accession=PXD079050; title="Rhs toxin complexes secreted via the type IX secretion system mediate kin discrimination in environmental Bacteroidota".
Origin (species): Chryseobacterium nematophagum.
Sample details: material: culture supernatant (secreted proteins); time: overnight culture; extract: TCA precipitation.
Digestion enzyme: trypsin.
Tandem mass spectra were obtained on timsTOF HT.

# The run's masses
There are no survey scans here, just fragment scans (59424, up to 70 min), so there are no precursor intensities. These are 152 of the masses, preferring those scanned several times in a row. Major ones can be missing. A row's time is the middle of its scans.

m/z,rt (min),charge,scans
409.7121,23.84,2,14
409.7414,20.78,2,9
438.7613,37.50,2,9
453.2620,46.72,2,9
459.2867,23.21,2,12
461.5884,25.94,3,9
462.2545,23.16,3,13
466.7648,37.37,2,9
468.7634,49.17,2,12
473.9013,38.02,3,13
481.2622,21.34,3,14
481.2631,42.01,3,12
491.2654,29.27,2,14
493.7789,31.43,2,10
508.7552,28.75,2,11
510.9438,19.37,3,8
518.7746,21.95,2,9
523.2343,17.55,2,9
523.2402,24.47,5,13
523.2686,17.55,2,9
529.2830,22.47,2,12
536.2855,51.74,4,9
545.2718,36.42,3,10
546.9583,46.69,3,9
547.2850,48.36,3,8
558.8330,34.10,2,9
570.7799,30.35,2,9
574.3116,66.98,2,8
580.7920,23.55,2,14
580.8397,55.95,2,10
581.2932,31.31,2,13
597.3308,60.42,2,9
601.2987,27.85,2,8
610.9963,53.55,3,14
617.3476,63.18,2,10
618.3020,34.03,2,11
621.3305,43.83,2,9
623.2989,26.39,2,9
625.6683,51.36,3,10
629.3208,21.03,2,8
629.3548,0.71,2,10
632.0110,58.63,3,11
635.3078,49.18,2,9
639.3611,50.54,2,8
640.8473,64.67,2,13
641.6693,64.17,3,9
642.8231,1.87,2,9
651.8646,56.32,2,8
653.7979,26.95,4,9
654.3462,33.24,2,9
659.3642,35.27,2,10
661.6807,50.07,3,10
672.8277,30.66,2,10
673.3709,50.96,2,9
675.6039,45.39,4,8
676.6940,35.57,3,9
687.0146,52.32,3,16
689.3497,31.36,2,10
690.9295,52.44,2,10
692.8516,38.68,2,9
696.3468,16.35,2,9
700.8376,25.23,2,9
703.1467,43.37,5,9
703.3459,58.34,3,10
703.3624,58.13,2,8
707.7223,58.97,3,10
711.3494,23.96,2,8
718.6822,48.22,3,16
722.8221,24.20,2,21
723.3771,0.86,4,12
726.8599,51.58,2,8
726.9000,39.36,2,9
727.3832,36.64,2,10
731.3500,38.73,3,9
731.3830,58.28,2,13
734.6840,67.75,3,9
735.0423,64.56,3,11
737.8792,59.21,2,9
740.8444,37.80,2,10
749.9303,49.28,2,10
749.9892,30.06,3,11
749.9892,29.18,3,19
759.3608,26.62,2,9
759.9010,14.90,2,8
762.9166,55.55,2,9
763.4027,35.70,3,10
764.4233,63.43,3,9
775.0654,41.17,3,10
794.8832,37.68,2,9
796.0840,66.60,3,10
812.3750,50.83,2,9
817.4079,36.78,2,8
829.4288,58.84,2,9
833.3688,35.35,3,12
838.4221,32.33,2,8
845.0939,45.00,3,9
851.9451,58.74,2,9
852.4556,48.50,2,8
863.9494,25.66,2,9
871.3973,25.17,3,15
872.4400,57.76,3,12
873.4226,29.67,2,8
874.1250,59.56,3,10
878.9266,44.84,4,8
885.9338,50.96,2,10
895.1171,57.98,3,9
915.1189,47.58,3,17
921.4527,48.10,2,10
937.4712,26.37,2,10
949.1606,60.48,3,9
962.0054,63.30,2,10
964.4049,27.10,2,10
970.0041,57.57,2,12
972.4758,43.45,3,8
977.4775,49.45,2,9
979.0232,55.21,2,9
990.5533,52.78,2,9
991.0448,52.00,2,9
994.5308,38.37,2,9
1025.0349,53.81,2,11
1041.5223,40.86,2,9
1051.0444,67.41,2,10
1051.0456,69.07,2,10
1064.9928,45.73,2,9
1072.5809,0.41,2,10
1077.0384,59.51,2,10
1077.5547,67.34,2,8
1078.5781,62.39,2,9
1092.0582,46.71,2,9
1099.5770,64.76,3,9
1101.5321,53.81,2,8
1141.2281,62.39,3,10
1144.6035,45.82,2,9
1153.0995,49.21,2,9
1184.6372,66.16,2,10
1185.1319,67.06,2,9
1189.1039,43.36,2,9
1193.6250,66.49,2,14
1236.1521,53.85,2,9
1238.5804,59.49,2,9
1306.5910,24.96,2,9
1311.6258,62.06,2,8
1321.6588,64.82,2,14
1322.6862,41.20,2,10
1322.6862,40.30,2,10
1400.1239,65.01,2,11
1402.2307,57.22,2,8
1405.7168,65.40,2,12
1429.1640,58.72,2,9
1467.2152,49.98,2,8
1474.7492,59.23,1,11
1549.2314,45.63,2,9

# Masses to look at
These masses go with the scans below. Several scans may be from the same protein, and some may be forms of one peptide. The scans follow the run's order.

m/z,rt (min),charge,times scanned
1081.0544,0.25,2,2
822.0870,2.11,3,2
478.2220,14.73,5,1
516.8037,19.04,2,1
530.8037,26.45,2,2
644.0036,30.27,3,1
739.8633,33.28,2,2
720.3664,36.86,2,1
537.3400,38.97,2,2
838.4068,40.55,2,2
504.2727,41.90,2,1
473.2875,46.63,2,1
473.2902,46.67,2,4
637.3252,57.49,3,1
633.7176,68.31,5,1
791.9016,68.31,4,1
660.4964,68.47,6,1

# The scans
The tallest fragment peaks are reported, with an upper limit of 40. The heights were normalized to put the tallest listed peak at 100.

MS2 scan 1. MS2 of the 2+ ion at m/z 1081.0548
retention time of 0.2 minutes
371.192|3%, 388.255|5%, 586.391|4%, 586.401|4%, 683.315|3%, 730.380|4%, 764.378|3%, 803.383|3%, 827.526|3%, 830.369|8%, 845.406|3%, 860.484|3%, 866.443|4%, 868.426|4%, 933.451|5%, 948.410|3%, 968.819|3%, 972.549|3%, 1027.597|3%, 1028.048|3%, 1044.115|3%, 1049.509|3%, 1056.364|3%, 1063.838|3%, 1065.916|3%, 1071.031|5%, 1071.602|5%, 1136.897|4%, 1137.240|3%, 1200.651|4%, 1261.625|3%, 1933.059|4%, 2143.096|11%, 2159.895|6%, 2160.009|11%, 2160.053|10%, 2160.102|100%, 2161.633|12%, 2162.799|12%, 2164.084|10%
Match: EQLSEGGFIEEDQIVVQLK
How sure: 90%
Protein: UDP-N-acetylmuramoylalanine--D-glutamate ligase (murD, A0A3M7LGJ2)
Annotated peaks: 371.192: b3 | 388.255: y3 | 586.391: y5 | 827.526: y7 | 830.369: b8-H2O | 1071.602: y9 | 1200.651: y10

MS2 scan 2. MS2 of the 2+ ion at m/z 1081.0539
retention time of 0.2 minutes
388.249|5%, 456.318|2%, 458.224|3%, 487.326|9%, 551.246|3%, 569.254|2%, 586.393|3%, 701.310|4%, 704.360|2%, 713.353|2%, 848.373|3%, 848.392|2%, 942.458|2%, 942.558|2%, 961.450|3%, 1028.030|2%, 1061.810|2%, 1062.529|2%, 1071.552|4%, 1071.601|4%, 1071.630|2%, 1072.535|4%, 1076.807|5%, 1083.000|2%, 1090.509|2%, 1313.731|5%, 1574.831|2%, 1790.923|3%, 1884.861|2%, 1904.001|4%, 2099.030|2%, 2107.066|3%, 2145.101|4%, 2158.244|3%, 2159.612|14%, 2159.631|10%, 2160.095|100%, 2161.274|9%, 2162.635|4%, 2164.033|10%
Same precursor as scan 1 and at about the same time. Shared peaks include scan 1's y3, y5 and y9.
Match: EQLSEGGFIEEDQIVVQLK
How sure: 99%
Protein: UDP-N-acetylmuramoylalanine--D-glutamate ligase (murD, A0A3M7LGJ2)
Annotated peaks: 388.249: y3 | 458.224: b4 | 487.326: y4 | 569.254: b5-H2O | 586.393: y5 | 701.310: b7 | 848.373: b8 | 942.558: y8 | 961.450: b9 | 1071.601: y9 | 1072.535: precursor-NH3 2+ | 1090.509: b10 | 1313.731: y11 | 1574.831: y14 | 1790.923: y16 | 1884.861: b17-NH3 | 1904.001: y17

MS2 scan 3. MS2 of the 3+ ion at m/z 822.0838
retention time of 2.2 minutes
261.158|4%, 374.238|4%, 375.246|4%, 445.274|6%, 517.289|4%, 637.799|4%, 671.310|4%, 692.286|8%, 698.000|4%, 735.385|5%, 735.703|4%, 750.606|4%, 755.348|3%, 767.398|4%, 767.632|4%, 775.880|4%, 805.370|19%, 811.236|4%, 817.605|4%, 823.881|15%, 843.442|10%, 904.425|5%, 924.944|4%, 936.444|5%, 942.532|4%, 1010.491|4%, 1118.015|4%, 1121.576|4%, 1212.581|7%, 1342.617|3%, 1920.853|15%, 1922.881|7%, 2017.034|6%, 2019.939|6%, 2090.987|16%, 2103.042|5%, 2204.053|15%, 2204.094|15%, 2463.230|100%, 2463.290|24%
Match: LFLAVFSHC[Carbamidomethyl]LKDEVLEDGSER
How sure: 90%
Protein: Glycine--tRNA ligase (glyQS, A0A3M7TDB9)
Annotated peaks: 261.158: b2 | 374.238: b3 | 445.274: b4 | 692.286: y6 | 805.370: y7 | 904.425: y8 | 1010.491: y17 2+ | 1920.853: y16 | 2017.034: b17 | 2019.939: y17 | 2090.987: y18 | 2204.053: y19

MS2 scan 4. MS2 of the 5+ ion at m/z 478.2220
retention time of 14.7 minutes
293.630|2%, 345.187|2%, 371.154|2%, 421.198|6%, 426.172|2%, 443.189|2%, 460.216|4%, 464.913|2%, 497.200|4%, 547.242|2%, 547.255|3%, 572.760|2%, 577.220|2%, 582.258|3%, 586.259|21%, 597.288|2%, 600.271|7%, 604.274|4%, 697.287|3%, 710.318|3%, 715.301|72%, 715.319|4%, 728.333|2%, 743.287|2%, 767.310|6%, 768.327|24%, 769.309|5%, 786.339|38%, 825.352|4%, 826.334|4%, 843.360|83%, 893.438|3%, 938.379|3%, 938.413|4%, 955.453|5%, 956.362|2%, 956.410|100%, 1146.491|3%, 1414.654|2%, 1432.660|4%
Match: no peptide assigned

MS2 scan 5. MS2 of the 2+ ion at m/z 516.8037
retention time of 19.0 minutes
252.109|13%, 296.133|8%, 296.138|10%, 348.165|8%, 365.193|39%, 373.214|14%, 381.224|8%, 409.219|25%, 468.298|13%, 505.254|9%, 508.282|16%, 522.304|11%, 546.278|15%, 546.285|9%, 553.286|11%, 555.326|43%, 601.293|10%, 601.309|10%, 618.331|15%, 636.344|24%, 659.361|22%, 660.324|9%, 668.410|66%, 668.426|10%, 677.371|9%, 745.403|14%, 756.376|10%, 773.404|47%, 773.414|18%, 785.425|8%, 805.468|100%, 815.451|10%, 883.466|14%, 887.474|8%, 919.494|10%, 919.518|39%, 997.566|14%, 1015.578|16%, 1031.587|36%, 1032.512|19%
Match: INHLSAHLK
How sure: 99%
Protein: Small ribosomal subunit protein uS15 (rpsO, A0A3M7TJT8)
Annotated peaks: 252.109: int. NH | 296.138: int. SAH | 348.165: b3-NH3 | 365.193: b3 | 409.219: int. HLSA | 468.298: y4 | 508.282: precursor-NH3 2+ | 555.326: y5 | 618.331: b6-H2O | 636.344: b6 | 668.410: y6 | 756.376: b7-NH3 | 773.404: b7 | 805.468: y7 | 919.518: y8

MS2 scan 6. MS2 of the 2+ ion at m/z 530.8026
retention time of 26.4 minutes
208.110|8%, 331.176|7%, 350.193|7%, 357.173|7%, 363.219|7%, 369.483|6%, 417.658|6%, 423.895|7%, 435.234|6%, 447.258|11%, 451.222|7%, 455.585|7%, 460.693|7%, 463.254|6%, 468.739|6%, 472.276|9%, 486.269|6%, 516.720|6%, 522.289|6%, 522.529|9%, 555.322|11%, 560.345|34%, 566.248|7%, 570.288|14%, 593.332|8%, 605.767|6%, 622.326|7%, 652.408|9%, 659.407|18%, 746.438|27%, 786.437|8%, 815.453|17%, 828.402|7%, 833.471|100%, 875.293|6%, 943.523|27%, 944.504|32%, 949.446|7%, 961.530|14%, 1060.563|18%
Match: VQSSVLNSVK
How sure: 99%
Protein: Thioredoxin (D1632_01380, A0A3M7LEZ3)
Annotated peaks: 447.258: y4 | 522.289: precursor-NH3 2+ | 560.345: y5 | 659.407: y6 | 746.438: y7 | 815.453: y8-H2O | 833.471: y8 | 943.523: y9-H2O | 944.504: y9-NH3 | 961.530: y9

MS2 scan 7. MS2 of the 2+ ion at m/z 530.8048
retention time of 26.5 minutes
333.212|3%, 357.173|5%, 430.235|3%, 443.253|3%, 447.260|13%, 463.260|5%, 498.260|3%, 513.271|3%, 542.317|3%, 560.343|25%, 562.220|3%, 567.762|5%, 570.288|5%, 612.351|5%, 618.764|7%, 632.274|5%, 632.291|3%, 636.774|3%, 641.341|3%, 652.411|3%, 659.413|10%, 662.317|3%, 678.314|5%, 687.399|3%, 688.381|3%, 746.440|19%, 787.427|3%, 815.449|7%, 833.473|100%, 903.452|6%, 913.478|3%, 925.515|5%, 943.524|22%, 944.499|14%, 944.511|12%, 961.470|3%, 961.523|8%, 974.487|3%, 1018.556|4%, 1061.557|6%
The same precursor as scan 6 and at about the same time. Shared peaks include scan 6's y4, y5, y6, y7, y8 and y9.
Match: VQSSVLNSVK
How sure: 99%
Protein: Thioredoxin (D1632_01380, A0A3M7LEZ3)
Annotated peaks: 333.212: y3 | 430.235: y4-NH3 | 447.260: y4 | 560.343: y5 | 659.413: y6 | 746.440: y7 | 815.449: y8-H2O | 833.473: y8 | 943.524: y9-H2O | 944.499: y9-NH3 | 961.523: y9

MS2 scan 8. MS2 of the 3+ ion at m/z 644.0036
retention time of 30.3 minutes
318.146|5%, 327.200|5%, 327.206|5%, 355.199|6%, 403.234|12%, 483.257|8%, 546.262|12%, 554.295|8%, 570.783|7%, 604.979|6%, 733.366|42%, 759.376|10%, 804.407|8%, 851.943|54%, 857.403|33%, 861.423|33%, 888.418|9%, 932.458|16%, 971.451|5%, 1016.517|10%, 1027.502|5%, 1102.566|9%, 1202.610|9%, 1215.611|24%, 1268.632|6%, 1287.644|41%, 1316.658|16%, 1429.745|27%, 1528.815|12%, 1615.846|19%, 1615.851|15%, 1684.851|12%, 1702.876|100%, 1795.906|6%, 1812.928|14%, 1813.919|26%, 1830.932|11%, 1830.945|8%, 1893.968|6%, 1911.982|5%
Against scan 7, this peptide measures about 869.39 Da heavier. Shifted by that mass: scan 7's y3 to 1202.610 (y11 here), y4 to 1316.658 (y12 here), y5 to 1429.745 (y13 here), y6 to 1528.815 (y14 here), y7 to 1615.846 (y15 here).
Match: VQSSVLNSVKENVGENAR
How sure: 99%
Protein: Thioredoxin (D1632_01380, A0A3M7LEZ3)
Annotated peaks: 327.206: int. VLN | 483.257: b5-H2O | 546.262: y5 | 759.376: y7 | 851.943: y16 2+ | 888.418: y8 | 1016.517: y9 | 1202.610: y11 | 1316.658: y12 | 1429.745: y13 | 1528.815: y14 | 1615.846: y15 | 1684.851: b16 | 1702.876: y16 | 1812.928: y17-H2O | 1813.919: y17-NH3 | 1830.932: y17

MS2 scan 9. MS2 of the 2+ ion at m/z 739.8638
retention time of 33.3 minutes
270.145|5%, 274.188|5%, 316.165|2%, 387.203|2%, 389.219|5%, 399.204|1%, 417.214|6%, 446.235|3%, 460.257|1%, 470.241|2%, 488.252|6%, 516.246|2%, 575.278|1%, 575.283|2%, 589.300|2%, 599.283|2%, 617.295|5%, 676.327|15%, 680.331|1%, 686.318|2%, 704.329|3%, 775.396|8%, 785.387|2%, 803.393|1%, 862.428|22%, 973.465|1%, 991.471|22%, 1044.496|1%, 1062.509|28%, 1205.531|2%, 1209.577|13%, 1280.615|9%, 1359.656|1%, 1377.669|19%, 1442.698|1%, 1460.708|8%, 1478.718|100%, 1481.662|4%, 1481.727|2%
Match: M[Oxidation]LKNNSSLSPSER
How sure: 90%
Protein: Crp/Fnr family transcriptional regulator (D1632_07560, A0A3M7LBQ5)
Annotated peaks: 389.219: b3 | 470.241: y4-H2O | 488.252: y4 | 575.278: y5 | 686.318: b6-H2O | 704.329: b6 | 775.396: y7 | 862.428: y8 | 973.465: b9-H2O | 991.471: b9 | 1478.718: precursor

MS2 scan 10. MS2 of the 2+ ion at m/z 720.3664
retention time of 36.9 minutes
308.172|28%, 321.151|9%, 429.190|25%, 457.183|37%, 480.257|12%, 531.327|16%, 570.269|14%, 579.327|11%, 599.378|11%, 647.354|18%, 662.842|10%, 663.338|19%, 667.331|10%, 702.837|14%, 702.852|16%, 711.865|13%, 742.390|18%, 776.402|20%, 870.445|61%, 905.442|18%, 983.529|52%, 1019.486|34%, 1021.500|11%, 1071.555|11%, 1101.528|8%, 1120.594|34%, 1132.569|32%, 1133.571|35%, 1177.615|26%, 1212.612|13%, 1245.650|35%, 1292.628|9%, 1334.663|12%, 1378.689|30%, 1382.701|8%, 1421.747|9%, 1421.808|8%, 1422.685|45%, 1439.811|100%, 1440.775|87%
Match: GHILNEEDLMIR
How sure: 99%
Protein: Coproporphyrinogen-III oxidase (hemN, A0A3M7LB87)
Annotated peaks: 308.172: b3 | 647.354: y5 | 711.865: precursor-NH3 2+ | 776.402: y6 | 905.442: y7 | 1019.486: y8 | 1021.500: b9 | 1132.569: y9 | 1133.571: y9 isotope | 1245.650: y10 | 1382.701: y11

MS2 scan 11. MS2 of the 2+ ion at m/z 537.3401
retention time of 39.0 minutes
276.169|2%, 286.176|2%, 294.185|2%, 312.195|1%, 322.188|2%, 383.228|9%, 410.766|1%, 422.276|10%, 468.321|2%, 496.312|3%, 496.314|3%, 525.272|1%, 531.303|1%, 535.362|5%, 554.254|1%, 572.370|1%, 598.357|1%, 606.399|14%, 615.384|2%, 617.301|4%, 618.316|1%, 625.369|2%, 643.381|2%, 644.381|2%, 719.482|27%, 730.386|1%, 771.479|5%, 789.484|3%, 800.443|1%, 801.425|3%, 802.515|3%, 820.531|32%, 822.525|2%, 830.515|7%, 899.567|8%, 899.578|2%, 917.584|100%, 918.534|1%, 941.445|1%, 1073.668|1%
Match: GVPTLAIFKK
How sure: 99%
Protein: Thioredoxin (D1632_01380, A0A3M7LEZ3)
Annotated peaks: 276.169: int. FK | 286.176: int. TLA | 312.195: int. PTL | 383.228: int. PTLA | 410.766: y7 2+ | 422.276: y3 | 496.314: int. PTLAI | 535.362: y4 | 606.399: y5 | 643.381: int. PTLAIF | 719.482: y6 | 802.515: y7-H2O | 820.531: y7 | 899.567: y8-H2O | 917.584: y8 | 1073.668: precursor

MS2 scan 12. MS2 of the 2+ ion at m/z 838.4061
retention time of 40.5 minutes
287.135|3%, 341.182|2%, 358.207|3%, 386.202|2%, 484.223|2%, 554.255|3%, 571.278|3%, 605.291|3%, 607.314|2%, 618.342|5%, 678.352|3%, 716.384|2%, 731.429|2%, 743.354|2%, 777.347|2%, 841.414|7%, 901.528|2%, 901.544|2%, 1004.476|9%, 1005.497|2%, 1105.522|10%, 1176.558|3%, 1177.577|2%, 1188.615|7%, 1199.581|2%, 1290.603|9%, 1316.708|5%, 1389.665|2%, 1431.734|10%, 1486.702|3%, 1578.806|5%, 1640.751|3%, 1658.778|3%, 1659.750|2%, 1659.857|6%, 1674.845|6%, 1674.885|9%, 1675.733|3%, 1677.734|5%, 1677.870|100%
Match: ATNVNATYYALESMK
How sure: 99%
Protein: UDP-N-acetylmuramoylalanine--D-glutamate ligase (murD, A0A3M7LGJ2)
Annotated peaks: 287.135: b3 | 358.207: a4 | 386.202: b4 | 554.255: b6-NH3 | 571.278: b6 | 607.314: y5 | 678.352: y6 | 743.354: y13-H2O 2+ | 841.414: y7 | 1004.476: y8 | 1105.522: y9 | 1176.558: y10 | 1290.603: y11 | 1389.665: y12 | 1486.702: y13-NH3

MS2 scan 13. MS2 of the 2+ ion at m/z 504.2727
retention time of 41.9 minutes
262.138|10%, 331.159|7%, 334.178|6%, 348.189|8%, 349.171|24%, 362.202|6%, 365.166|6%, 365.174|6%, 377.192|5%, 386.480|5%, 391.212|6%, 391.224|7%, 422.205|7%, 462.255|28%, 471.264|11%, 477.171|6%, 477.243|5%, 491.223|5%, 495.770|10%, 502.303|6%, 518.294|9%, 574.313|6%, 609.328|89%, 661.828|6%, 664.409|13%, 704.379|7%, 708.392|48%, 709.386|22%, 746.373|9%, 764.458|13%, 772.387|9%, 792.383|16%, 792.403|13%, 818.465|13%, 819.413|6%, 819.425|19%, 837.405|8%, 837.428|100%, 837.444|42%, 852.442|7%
Match: GLEVFLSDK
How sure: 99%
Protein: UDP-N-acetylmuramoylalanine--D-glutamate ligase (murD, A0A3M7LGJ2)
Annotated peaks: 262.138: y2 | 331.159: y3-H2O | 348.189: int. FLS | 349.171: y3 | 462.255: y4 | 495.770: precursor-NH3 2+ | 609.328: y5 | 708.392: y6 | 819.425: y7-H2O | 837.428: y7

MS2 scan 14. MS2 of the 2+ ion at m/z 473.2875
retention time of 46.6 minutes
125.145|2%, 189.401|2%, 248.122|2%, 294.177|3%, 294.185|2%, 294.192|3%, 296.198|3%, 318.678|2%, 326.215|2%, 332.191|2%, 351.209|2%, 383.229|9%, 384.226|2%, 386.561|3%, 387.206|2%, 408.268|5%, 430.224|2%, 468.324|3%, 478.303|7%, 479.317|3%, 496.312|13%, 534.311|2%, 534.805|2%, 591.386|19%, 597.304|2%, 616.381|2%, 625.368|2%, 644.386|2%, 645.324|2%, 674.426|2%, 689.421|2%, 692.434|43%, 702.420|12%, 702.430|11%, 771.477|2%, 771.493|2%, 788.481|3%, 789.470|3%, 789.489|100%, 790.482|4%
Against scan 11, this peptide measures about 128.11 Da lighter. Moved by the same mass: that scan's y5 to 478.303 (y4 here), y6 to 591.386 (y5 here), y7 to 692.434 (y6 here), y8 to 789.489 (y7 here).
Match: GVPTLAIFK
How sure: 90%
Protein: Thioredoxin (D1632_01380, A0A3M7LEZ3)
Annotated peaks: 294.185: y2 | 296.198: y5 2+ | 383.229: int. PTLA | 478.303: y4 | 496.312: int. PTLAI | 591.386: y5 | 674.426: y6-H2O | 692.434: y6 | 771.477: y7-H2O | 789.489: y7

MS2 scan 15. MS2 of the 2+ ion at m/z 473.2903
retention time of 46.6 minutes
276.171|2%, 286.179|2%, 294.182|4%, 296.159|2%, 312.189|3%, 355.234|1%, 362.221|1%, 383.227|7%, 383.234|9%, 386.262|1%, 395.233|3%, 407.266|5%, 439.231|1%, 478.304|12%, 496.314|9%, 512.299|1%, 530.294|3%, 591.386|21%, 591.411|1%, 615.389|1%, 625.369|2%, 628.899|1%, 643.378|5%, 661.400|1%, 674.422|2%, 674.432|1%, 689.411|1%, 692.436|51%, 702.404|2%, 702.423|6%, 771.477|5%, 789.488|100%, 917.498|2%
Same precursor as scan 14 and at about the same time. The peaks in common include scan 14's y2, y4, y5, y6 and y7.
Match: GVPTLAIFK
How sure: 99%
Protein: Thioredoxin (D1632_01380, A0A3M7LEZ3)
Annotated peaks: 276.171: y2-H2O | 286.179: int. TLA | 294.182: y2 | 383.227: int. PTLA | 407.266: y3 | 478.304: y4 | 496.314: int. PTLAI | 591.386: y5 | 643.378: int. PTLAIF | 674.422: y6-H2O | 692.436: y6 | 771.477: y7-H2O | 789.488: y7

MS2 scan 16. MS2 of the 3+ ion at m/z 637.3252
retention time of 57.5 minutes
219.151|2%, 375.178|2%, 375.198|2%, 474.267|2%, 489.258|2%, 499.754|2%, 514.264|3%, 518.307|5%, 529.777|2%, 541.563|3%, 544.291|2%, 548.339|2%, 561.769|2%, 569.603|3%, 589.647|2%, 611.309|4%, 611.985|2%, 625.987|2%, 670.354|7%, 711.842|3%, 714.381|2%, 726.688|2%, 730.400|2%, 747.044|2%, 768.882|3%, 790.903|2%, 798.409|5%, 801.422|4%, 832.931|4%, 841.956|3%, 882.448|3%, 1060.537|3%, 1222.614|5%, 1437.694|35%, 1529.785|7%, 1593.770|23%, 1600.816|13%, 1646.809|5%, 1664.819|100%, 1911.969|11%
Match: unassigned

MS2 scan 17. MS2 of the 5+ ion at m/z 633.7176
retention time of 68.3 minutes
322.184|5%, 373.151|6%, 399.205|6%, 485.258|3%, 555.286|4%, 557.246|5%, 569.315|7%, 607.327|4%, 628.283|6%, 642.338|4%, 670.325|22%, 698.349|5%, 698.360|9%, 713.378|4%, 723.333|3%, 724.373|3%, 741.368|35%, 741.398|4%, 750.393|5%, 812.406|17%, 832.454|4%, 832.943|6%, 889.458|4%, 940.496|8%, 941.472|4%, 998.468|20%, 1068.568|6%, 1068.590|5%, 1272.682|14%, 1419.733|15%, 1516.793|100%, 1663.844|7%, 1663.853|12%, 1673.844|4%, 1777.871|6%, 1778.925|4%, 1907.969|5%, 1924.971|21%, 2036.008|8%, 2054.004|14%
Match: LAHYANAAADIEFNFPFGFKELEGIHSR
How sure: 99%
Protein: Glycine--tRNA ligase (glyQS, A0A3M7TDB9)
Annotated peaks: 322.184: b3 | 399.205: y3 | 485.258: b4 | 555.286: y14 3+ | 569.315: y5 | 642.338: y16 3+ | 670.325: b6 | 698.360: y6 | 741.368: b7 | 750.393: y13-NH3 2+ | 812.406: b8 | 889.458: y15 2+ | 940.496: y8 | 998.468: b10 | 1068.590: y9 | 1272.682: y11 | 1419.733: y12 | 1516.793: y13 | 1663.853: y14 | 1777.871: y15 | 1907.969: y16-NH3 | 1924.971: y16 | 2036.008: y17-H2O | 2054.004: y17

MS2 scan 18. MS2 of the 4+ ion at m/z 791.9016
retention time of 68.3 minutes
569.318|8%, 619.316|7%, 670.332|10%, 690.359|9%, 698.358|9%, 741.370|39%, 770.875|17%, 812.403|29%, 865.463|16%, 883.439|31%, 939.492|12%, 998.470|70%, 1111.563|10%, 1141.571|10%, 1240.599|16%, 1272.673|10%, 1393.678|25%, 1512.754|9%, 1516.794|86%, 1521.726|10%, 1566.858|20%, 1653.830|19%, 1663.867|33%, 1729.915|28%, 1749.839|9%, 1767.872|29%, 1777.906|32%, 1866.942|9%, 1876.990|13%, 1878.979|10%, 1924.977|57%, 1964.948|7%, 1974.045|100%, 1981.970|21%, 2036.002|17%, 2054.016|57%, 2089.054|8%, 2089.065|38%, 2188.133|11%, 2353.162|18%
The same neutral mass as scan 17, in a different charge state and at about the same time. Shared peaks include scan 17's y5, y6, y11, y13, y14, y15, y16 and y17.
Match: LAHYANAAADIEFNFPFGFKELEGIHSR
How sure: 90%
Protein: Glycine--tRNA ligase (glyQS, A0A3M7TDB9)
Annotated peaks: 569.318: y5 | 670.332: b6 | 698.358: y6 | 741.370: b7 | 812.403: b8 | 883.439: b9 | 998.470: b10 | 1111.563: b11 | 1141.571: y19 2+ | 1240.599: b12 | 1272.673: y11 | 1516.794: y13 | 1663.867: y14 | 1777.906: y15 | 1924.977: y16 | 2036.002: y17-H2O | 2054.016: y17 | 2353.162: y20

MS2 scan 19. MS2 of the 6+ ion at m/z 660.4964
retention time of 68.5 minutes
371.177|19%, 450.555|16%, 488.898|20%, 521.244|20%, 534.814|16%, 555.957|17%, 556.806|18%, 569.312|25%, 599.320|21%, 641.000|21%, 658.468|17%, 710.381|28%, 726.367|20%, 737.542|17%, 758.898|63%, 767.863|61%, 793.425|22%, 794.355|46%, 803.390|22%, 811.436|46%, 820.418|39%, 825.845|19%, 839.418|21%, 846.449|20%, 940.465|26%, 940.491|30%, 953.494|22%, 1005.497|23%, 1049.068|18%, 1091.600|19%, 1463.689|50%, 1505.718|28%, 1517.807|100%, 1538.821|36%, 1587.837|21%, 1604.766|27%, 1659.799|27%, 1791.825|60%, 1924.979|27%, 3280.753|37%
Against scan 18, the neutral mass is about 793.36 Da heavier. Shared peaks include scan 18's y5 and y16. Shifted by that mass: scan 18's b6 to 1463.689 (b12 here), b10 to 1791.825 (b16 here).
Match: FHDHEKLAHYANAAADIEFNFPFGFKELEGIHSR
How sure: 90%
Protein: Glycine--tRNA ligase (glyQS, A0A3M7TDB9)
Annotated peaks: 450.555: b11 3+ | 569.312: y5 | 599.320: y10-H2O 2+ | 710.381: y12 2+ | 758.898: y13 2+ | 767.863: b13 2+ | 793.425: y7-H2O | 794.355: b6 | 803.390: b14 2+ | 811.436: y7 | 940.491: y8 | 1463.689: b12 | 1659.799: b15-NH3 | 1791.825: b16 | 1924.979: y16

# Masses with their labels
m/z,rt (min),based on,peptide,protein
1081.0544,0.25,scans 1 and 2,EQLSEGGFIEEDQIVVQLK,murD
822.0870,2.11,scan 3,LFLAVFSHC[Carbamidomethyl]LKDEVLEDGSER,glyQS
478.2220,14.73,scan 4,no label,-
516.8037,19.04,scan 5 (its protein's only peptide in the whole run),INHLSAHLK,rpsO (rests on one peptide)
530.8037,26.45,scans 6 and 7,VQSSVLNSVK,Thioredoxin (A0A3M7LEZ3)
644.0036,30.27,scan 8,VQSSVLNSVKENVGENAR,Thioredoxin (A0A3M7LEZ3)
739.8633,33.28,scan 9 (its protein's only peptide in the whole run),M[Oxidation]LKNNSSLSPSER,Crp/Fnr family transcriptional regulator (A0A3M7LBQ5) (rests on one peptide)
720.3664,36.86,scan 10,GHILNEEDLMIR,hemN
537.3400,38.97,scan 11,GVPTLAIFKK,Thioredoxin (A0A3M7LEZ3)
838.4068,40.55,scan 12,ATNVNATYYALESMK,murD
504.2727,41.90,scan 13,GLEVFLSDK,murD
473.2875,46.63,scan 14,GVPTLAIFK,Thioredoxin (A0A3M7LEZ3)
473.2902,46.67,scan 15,GVPTLAIFK,Thioredoxin (A0A3M7LEZ3)
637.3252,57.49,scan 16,no label,-
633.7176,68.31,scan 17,LAHYANAAADIEFNFPFGFKELEGIHSR,glyQS
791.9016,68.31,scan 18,LAHYANAAADIEFNFPFGFKELEGIHSR,glyQS
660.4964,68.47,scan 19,FHDHEKLAHYANAAADIEFNFPFGFKELEGIHSR,glyQS

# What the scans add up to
- Scans 1, 2, 12 and 13: 3 peptides of UDP-N-acetylmuramoylalanine--D-glutamate ligase (murD, A0A3M7LGJ2). These scans cover residues 23-31, 238-256 and 325-339 of its 442 residues.
- Scans 3, 17, 18 and 19: 3 peptides of Glycine--tRNA ligase (glyQS, A0A3M7TDB9). These scans cover residues 306-339 and 380-400 of its 513 residues.
- Scans 6, 7, 8, 11, 14 and 15: 4 peptides of Thioredoxin (D1632_01380, A0A3M7LEZ3). These scans cover residues 29-46 and 66-75 of its 99 residues.